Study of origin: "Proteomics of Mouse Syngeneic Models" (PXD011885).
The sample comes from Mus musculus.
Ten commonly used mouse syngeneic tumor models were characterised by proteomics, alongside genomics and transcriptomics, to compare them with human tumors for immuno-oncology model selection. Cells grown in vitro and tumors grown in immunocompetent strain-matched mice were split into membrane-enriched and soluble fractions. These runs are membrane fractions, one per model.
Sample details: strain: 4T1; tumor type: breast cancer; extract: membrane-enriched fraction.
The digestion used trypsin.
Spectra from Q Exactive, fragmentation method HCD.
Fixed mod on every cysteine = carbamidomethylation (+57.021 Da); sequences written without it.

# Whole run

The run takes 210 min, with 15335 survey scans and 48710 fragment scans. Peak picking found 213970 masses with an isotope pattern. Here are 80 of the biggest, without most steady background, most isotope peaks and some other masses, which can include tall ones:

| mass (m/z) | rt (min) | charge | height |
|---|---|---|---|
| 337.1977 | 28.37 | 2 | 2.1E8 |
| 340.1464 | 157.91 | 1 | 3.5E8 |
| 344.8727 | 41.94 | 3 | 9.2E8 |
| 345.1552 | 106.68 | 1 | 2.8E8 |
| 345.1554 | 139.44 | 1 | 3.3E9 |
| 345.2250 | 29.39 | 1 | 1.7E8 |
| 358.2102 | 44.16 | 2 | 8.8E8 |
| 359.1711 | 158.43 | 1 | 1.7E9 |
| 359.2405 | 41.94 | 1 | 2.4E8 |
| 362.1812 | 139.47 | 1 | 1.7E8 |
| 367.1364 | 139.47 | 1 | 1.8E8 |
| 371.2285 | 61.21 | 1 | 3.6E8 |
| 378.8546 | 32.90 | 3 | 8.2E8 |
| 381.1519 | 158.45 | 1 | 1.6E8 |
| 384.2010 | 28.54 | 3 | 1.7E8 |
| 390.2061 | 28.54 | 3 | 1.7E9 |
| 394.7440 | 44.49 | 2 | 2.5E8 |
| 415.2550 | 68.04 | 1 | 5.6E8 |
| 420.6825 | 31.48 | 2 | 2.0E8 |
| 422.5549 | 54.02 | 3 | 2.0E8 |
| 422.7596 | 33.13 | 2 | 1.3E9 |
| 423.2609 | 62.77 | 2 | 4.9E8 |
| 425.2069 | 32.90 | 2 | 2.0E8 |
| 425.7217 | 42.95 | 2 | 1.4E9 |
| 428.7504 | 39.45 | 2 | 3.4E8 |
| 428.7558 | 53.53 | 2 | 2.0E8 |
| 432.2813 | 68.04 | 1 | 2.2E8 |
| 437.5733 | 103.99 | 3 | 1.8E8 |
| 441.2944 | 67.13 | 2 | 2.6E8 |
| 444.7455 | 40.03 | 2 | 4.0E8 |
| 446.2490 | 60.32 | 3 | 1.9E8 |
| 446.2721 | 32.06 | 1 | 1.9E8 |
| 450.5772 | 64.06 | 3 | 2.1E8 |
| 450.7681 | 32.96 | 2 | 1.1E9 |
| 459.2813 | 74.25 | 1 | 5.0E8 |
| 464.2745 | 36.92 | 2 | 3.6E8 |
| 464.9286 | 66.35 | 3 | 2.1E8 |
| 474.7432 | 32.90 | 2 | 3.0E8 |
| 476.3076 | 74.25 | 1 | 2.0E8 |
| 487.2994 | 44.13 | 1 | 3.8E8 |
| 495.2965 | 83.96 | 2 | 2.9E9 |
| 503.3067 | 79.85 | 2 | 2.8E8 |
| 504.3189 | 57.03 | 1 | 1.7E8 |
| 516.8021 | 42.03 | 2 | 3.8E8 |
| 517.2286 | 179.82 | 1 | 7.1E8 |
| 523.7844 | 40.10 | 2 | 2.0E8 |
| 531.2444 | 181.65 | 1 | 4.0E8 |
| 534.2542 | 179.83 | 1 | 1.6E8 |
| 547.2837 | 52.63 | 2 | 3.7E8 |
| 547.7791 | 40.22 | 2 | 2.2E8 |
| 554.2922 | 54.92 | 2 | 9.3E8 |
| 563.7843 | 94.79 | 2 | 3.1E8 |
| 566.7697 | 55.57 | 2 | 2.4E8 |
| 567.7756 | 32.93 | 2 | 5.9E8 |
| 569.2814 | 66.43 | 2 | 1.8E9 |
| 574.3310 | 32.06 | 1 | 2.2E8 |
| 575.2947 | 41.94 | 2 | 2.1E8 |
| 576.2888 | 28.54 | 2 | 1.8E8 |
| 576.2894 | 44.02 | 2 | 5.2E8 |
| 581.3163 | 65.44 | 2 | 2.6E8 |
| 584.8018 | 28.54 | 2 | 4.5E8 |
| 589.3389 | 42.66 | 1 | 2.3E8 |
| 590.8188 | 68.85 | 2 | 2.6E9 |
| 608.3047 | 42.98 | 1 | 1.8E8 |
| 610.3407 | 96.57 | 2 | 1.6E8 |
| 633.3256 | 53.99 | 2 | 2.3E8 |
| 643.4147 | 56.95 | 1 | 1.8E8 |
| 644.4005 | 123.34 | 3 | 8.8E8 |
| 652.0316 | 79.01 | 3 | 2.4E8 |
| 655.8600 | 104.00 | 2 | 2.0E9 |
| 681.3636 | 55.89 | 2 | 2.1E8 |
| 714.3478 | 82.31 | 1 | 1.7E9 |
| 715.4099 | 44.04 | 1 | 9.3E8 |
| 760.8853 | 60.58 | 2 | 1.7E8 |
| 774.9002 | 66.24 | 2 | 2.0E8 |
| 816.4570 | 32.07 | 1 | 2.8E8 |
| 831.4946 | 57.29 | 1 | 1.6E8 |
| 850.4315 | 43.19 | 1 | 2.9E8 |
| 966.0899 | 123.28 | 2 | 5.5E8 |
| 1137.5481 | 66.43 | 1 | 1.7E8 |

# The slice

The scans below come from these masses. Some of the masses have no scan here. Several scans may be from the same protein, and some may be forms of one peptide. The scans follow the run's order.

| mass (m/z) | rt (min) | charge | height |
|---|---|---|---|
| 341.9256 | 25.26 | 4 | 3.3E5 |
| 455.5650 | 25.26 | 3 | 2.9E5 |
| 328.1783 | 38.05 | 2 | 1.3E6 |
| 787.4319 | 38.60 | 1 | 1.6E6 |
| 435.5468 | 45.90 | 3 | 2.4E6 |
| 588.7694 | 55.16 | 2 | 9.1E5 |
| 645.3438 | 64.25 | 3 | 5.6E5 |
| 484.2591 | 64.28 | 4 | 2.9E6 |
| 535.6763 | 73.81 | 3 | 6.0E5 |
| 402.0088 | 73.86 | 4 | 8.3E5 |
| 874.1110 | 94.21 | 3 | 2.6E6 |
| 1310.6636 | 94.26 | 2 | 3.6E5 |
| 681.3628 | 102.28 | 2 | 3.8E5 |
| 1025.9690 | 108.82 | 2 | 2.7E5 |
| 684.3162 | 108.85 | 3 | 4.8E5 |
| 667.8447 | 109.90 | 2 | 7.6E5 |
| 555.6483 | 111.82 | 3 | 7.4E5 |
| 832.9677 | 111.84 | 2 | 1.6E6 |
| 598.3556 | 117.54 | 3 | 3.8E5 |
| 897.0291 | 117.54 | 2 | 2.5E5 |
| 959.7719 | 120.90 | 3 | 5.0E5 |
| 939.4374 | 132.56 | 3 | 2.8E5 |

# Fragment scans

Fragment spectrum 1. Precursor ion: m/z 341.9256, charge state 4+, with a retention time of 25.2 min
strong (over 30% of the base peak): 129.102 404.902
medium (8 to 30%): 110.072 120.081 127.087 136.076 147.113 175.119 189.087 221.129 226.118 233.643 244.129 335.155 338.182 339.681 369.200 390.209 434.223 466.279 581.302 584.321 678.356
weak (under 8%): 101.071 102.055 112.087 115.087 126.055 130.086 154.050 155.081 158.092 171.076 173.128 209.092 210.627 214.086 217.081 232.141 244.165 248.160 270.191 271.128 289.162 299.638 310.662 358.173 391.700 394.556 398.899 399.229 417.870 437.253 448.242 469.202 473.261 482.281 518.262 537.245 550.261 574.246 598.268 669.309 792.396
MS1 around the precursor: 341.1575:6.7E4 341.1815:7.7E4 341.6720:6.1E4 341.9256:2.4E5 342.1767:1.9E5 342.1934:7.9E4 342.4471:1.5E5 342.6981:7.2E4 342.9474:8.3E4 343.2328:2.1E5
Assignments:
147.11	y1+
466.28	y3+
233.64	y3++
581.30	y4+
678.36	y5+
339.68	y5++
792.40	y6+
518.26	y8++
417.87	y10+++
129.10	y1-H2O+
130.09	y1-NH3+
669.31	b6-H2O+
173.13	a2+
102.06	immonium E
112.09	immonium R-NH3
136.08	immonium Y
Suggested sequence: ISEDKNPDYRK, 0.99

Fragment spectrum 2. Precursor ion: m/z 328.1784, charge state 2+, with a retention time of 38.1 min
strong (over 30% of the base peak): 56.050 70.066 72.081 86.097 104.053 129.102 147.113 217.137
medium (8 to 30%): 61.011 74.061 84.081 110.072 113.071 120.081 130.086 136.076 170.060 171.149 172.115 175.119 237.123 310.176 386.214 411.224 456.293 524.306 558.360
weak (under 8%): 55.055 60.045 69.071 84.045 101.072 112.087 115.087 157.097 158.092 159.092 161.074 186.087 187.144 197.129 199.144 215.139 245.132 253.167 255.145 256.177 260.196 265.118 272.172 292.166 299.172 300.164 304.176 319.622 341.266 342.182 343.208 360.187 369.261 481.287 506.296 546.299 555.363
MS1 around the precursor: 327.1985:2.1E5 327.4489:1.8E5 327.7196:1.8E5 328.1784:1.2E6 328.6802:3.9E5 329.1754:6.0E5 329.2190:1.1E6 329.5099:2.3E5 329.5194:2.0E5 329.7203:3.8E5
Assignments: no assignments
Suggested sequence: unidentified

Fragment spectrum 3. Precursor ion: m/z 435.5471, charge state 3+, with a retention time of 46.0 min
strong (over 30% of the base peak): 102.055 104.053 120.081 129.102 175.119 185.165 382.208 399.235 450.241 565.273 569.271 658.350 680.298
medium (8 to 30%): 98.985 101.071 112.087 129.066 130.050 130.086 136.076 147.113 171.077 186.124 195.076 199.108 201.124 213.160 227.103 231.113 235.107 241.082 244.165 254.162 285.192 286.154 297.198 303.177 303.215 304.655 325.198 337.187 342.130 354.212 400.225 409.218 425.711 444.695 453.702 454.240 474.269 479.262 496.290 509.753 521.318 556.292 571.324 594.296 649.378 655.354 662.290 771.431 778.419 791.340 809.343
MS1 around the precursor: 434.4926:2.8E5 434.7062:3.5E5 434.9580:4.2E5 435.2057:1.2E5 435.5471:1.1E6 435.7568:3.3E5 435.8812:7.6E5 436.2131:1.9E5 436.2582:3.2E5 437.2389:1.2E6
Assignments:
175.12	y1+
303.18	y2+
565.27	y4+
680.30	y5+
809.34	y6+
453.70	y7++
186.12	b2+
285.19	b3+
399.24	b4+
496.29	b5+
286.15	y2-NH3+
662.29	y5-H2O+
791.34	y6-H2O+
444.70	y7-H2O++
382.21	b4-NH3+
479.26	b5-NH3+
304.66	b6-NH3++
199.11	internal PE-CO
227.10	internal PE
342.13	internal PED
101.07	immonium Q
102.06	immonium E
112.09	immonium R-NH3
120.08	immonium F
Suggested sequence: KGVNPEDDFQR, 0.99

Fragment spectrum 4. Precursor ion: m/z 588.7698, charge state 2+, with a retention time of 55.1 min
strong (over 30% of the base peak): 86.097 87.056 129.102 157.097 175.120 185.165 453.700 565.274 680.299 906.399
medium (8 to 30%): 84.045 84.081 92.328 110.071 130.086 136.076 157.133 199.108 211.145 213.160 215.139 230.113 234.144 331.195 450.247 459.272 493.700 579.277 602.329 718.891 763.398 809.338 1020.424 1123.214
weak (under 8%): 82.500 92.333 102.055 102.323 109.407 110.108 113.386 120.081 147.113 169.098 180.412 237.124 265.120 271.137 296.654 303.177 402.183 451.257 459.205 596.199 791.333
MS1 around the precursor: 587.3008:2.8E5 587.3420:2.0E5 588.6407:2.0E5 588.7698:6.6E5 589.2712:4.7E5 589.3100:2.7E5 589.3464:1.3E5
Compared with scan 3, the neutral mass is about 128.09 Da lighter. The peaks in common include that scan's y1+, y2+, y4+, y5+, y6+ and y7++. Moved by the same mass: scan 3's b3+ to 157.10 (b2+ here), b4+ to 271.14 (b3+ here).
Assignments:
175.12	y1+
303.18	y2+
450.25	y3+
565.27	y4+
680.30	y5+
809.34	y6+
906.40	y7+
453.70	y7++
1020.42	y8+
157.10	b2+
271.14	b3+
791.33	y6-H2O+
129.10	a2+
84.05	immonium E-H2O
87.06	immonium N
102.06	immonium E
120.08	immonium F
Suggested sequence: GVNPEDDFQR, 0.99

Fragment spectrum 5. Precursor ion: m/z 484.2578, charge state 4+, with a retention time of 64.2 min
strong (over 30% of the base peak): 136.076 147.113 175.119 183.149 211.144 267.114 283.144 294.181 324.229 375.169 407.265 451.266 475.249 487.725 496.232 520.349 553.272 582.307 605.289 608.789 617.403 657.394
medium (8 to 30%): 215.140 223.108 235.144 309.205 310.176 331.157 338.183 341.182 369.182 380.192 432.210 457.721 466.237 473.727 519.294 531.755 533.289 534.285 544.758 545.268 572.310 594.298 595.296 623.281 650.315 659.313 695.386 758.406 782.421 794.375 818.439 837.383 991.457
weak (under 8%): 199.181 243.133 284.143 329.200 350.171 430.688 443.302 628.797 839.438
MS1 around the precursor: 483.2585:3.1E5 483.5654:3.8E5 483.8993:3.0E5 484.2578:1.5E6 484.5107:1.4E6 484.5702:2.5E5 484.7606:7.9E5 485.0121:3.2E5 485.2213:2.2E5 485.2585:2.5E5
Assignments:
147.11	y1+
294.18	y2+
407.27	y3+
520.35	y4+
617.40	y5+
309.21	y5++
243.13	b2+
380.19	b3+
623.28	b5+
991.46	b8+
496.23	b8++
331.16	b8+++
544.76	b9++
608.79	b10++
659.31	b11++
487.73	b8-NH3++
215.14	a2+
324.23	internal PLI
466.24	internal PRDP
594.30	internal PRDPQ
Suggested sequence: LEHENPRDPQTPLIFK, 0.99

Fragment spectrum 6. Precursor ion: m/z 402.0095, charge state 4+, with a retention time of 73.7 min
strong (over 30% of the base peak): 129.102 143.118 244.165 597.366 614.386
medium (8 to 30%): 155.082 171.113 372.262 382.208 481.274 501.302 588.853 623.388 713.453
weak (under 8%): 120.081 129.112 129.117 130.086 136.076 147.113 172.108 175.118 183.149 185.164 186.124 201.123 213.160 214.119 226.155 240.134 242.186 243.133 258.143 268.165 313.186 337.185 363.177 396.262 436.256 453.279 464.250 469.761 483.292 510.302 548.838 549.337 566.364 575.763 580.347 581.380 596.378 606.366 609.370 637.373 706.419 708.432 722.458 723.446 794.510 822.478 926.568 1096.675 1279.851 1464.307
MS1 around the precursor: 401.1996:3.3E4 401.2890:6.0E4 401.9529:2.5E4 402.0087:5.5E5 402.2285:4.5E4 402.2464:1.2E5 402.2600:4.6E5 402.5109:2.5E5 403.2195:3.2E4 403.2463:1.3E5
Assignments:
147.11	y1+
244.17	y2+
372.26	y3+
501.30	y4+
614.39	y5+
713.45	y6+
926.57	y8+
1096.68	y10+
548.84	y10++
597.37	y11++
171.11	b2+
566.36	b6+
129.10	y1-H2O+
130.09	y1-NH3+
226.16	y2-H2O+
483.29	y4-H2O+
596.38	y5-H2O+
794.51	y7-H2O+
588.85	y11-NH3++
549.34	b6-NH3+
143.12	a2+
155.08	internal PG
185.16	internal VL-CO
186.12	internal NV-CO
213.16	internal VL
214.12	internal NV
240.13	internal EK-H2O
242.19	internal LK
243.13	internal LE
258.14	internal EK
268.17	internal PGL
313.19	internal NVV
382.21	internal PGLN
396.26	internal LKPG
481.27	internal PGLNV
580.35	internal PGLNVV
Suggested sequence: GLLKPGLNVVLEKPK, 0.99

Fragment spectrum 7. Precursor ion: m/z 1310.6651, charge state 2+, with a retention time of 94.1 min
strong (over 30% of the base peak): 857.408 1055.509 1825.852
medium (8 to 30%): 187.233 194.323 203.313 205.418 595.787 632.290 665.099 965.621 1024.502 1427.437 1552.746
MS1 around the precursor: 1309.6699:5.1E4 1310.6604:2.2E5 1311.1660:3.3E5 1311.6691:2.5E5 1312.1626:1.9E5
Assignments:
632.29	y5+
857.41	y7+
1055.51	y9+
1825.85	y16+
Suggested sequence: LDVTLGPVPEVSETQPTPQNQDQK, 0.60

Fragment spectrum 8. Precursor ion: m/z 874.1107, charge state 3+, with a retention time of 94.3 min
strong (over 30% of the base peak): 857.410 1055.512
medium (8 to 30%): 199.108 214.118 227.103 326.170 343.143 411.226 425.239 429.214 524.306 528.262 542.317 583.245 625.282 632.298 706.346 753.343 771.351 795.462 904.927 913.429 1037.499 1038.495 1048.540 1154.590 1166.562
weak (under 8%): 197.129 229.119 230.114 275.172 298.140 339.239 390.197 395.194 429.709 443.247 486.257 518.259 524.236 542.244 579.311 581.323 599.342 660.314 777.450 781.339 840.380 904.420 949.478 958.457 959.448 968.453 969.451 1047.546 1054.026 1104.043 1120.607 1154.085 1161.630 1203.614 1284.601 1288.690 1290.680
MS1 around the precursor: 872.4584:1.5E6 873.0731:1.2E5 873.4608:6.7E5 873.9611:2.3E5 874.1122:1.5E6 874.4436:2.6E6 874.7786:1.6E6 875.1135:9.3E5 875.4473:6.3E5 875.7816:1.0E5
Assignments:
275.17	y2+
390.20	y3+
518.26	y4+
632.30	y5+
857.41	y7+
429.21	y7++
958.46	y8+
1055.51	y9+
528.26	y9++
1284.60	y11+
913.43	y16++
229.12	b2+
542.32	b5+
599.34	b6+
795.46	b8+
1120.61	b11+
840.38	y7-NH3+
1037.50	y9-H2O+
1038.50	y9-NH3+
904.42	y16-H2O++
904.93	y16-NH3++
411.23	b4-H2O+
524.31	b5-H2O+
581.32	b6-H2O+
777.45	b8-H2O+
197.13	internal PV
199.11	internal PT
227.10	internal PE
230.11	internal TQ
326.17	internal VPE
425.24	internal VPEV
542.24	internal PEVSE
583.25	internal PQNQD
Suggested sequence: LDVTLGPVPEVSETQPTPQNQDQK, 0.99

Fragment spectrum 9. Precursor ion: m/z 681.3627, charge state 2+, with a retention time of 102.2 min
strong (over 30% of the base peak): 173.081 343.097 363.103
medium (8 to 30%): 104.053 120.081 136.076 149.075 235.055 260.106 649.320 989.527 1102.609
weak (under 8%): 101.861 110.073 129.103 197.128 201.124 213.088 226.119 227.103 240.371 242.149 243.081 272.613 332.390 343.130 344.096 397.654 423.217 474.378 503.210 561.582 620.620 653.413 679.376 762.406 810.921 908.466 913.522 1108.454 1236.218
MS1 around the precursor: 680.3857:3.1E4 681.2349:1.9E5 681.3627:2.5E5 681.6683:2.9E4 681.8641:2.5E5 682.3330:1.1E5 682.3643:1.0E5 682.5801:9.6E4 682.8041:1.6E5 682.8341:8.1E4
Assignments:
423.22	y3+
649.32	y5+
762.41	y6+
989.53	y9+
1102.61	y10+
260.11	b2+
129.10	y1-H2O+
243.08	b2-NH3+
242.15	internal LGA
503.21	internal PEFE
104.05	immonium M
120.08	immonium F
Suggested sequence: MQLGAVLPEFEK, 0.90

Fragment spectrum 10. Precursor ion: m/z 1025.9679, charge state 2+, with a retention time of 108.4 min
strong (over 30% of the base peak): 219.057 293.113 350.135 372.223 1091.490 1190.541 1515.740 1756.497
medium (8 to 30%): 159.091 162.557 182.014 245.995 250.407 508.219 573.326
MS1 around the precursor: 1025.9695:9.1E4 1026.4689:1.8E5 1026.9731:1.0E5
Assignments:
372.22	y3+
1091.49	y9+
1190.54	y10+
1515.74	y13+
293.11	b2+
350.14	b3+
159.09	immonium W
Suggested sequence: YEGWPEVVEMEGCIPQK, 0.90

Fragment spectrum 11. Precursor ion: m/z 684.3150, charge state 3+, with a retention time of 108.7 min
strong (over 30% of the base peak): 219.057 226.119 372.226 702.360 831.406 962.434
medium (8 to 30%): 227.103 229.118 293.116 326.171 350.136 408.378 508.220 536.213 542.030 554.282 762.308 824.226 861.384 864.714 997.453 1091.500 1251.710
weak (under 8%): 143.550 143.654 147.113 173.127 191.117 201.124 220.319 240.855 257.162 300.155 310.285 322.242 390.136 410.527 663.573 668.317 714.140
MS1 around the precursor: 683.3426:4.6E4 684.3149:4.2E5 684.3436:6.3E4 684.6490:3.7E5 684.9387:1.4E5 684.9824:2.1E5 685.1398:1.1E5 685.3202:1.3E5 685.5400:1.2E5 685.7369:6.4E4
The same neutral mass as scan 10, at another charge and at about the same time. The peaks in common include that scan's b2+, b3+, y3+ and y9+.
Assignments:
147.11	y1+
372.23	y3+
702.36	y6+
831.41	y7+
962.43	y8+
1091.50	y9+
293.12	b2+
350.14	b3+
536.21	b4+
762.31	b6+
861.38	b7+
257.16	y2-H2O+
508.22	a4+
201.12	internal EV-CO
226.12	internal PQ
227.10	internal PE
229.12	internal EV
326.17	internal PEV
390.14	internal EME
554.28	internal PEVVE
Suggested sequence: YEGWPEVVEMEGCIPQK, 0.99

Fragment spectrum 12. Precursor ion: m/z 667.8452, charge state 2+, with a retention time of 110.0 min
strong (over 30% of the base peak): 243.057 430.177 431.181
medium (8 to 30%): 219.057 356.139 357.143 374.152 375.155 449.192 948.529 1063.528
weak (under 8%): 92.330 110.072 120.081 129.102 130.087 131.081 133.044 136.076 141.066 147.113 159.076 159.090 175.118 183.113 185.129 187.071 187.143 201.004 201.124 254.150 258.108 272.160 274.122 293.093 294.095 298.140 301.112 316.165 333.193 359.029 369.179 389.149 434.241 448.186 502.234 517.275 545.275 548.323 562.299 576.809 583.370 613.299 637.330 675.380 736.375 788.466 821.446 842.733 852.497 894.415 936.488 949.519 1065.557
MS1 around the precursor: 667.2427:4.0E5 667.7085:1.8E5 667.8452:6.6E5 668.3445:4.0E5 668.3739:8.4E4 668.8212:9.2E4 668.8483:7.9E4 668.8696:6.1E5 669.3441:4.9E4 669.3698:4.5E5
Assignments:
147.11	y1+
333.19	y2+
434.24	y3+
562.30	y4+
675.38	y5+
788.47	y6+
1063.53	y8+
159.08	b2+
272.16	b3+
129.10	y1-H2O+
130.09	y1-NH3+
316.17	y2-NH3+
545.28	y4-NH3+
141.07	b2-H2O+
254.15	b3-H2O+
369.18	b4-H2O+
131.08	a2+
133.04	immonium C(cam)
159.09	immonium W
Suggested sequence: GTLDCLLQTWK, 0.99

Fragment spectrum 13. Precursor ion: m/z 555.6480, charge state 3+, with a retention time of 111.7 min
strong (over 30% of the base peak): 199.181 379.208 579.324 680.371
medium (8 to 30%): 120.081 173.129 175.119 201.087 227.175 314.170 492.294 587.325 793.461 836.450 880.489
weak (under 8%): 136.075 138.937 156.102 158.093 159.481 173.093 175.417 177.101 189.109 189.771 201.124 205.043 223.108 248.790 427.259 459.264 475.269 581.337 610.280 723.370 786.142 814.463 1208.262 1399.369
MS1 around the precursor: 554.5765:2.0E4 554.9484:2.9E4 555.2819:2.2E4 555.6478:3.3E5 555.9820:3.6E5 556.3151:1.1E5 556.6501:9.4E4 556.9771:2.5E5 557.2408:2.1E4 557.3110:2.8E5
Assignments:
175.12	y1+
379.21	y3+
492.29	y4+
579.32	y5+
680.37	y6+
793.46	y7+
880.49	y8+
227.18	b2+
427.26	b4+
158.09	y1-NH3+
475.27	y4-NH3+
199.18	a2+
173.09	internal AE-CO
173.13	internal SI-CO
201.09	internal AE
201.12	internal SI
314.17	internal IAE
120.08	immonium F
Suggested sequence: LIAELGSTSITSLGFR, 0.99

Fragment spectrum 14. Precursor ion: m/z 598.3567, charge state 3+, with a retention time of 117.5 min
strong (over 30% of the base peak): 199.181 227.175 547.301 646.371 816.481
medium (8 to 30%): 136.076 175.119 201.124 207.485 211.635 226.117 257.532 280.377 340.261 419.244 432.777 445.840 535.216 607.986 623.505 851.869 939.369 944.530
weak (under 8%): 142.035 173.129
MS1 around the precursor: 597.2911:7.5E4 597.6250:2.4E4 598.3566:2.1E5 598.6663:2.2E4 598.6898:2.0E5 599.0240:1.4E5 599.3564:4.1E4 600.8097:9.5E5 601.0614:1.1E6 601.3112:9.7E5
Assignments:
175.12	y1+
419.24	y3+
547.30	y4+
646.37	y5+
816.48	y7+
944.53	y8+
227.18	b2+
340.26	b3+
199.18	a2+
226.12	internal PQ
Suggested sequence: LIILANGGPQGLVQIMR, 0.99

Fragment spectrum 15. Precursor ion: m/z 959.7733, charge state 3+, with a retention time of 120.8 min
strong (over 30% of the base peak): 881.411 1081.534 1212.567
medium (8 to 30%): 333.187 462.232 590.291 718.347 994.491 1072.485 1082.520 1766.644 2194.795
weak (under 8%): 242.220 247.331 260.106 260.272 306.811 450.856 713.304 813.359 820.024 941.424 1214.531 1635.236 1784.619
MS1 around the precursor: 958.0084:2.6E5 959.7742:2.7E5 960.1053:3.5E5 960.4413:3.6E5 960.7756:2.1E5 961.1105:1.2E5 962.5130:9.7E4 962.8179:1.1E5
Assignments:
333.19	y3+
462.23	y4+
590.29	y5+
718.35	y6+
881.41	y7+
994.49	y8+
1081.53	y9+
1212.57	y10+
260.11	b2+
1072.49	b11+
713.30	b7-H2O+
813.36	b8-NH3+
941.42	b9-NH3+
Suggested sequence: MQAQNSAVQGGMIDSFMSIYQQEGTR, 0.90

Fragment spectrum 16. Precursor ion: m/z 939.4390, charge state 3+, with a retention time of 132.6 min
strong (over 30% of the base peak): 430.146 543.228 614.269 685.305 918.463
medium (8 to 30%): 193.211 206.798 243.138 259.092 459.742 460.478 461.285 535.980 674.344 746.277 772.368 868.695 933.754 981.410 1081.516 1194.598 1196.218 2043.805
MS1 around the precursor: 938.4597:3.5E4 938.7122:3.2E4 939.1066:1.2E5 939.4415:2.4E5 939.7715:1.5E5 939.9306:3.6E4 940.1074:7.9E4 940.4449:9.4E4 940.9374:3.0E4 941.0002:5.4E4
Assignments:
674.34	y6+
918.46	y8+
459.74	y8++
1081.52	y9+
1194.60	y10+
Suggested sequence: SLSTFMNAMTASDYTIYPFSTQNPK with an M+1 precursor, 0.55

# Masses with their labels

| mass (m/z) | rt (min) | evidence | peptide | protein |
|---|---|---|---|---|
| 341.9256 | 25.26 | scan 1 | ISEDKNPDYRK | Jup |
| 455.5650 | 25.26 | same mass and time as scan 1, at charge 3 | ISEDKNPDYRK | Jup |
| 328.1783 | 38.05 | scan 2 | not assigned | - |
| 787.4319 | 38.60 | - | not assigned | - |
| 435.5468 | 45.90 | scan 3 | KGVNPEDDFQR | Ebna1bp2 |
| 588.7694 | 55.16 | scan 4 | GVNPEDDFQR | Ebna1bp2 |
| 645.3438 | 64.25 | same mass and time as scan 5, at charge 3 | LEHENPRDPQTPLIFK | Pitrm1 |
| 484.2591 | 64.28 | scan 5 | LEHENPRDPQTPLIFK | Pitrm1 |
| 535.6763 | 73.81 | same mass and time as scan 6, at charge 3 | GLLKPGLNVVLEKPK | Ebna1bp2 |
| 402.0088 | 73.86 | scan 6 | GLLKPGLNVVLEKPK | Ebna1bp2 |
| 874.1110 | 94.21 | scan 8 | LDVTLGPVPEVSETQPTPQNQDQK | Ebna1bp2 |
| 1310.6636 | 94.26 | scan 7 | LDVTLGPVPEVSETQPTPQNQDQK (uncertain) | Ebna1bp2, if the peptide is right |
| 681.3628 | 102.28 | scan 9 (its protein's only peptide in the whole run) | MQLGAVLPEFEK | Slc25a16 (rests on one peptide) |
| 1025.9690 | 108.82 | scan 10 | YEGWPEVVEMEGCIPQK | Fam3c |
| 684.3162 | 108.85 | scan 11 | YEGWPEVVEMEGCIPQK | Fam3c |
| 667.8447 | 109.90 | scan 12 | GTLDCLLQTWK | Slc25a30 |
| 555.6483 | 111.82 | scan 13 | LIAELGSTSITSLGFR | Fam3c |
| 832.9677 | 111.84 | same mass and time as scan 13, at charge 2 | LIAELGSTSITSLGFR | Fam3c |
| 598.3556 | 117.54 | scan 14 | LIILANGGPQGLVQIMR | Jup |
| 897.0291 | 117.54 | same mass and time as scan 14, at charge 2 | LIILANGGPQGLVQIMR | Jup |
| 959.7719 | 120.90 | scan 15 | MQAQNSAVQGGMIDSFMSIYQQEGTR | Slc25a30 |
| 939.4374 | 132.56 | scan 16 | SLSTFMNAMTASDYTIYPFSTQNPK with an M+1 precursor (uncertain) | Pitrm1, if the peptide is right |

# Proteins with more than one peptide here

- Scans 1 and 14: 2 peptides of Junction plakoglobin (Jup, Q02257). These scans cover residues 304-320 and 652-662 of its 745 residues.
- Scans 3, 4, 6 and 8: 4 peptides of Probable rRNA-processing protein EBP2 (Ebna1bp2, Q9D903). These scans cover residues 30-44 and 70-104 of its 306 residues. Scan 7 may belong here too.
- Scans 10, 11 and 13: 2 peptides of Protein FAM3C (Fam3c, Q91VU0). These scans cover residues 164-179 and 209-225 of its 227 residues.
- Scans 12 and 15: 2 peptides of Kidney mitochondrial carrier protein 1 (Slc25a30, Q9CR58). These scans cover residues 134-159 and 244-254 of its 291 residues.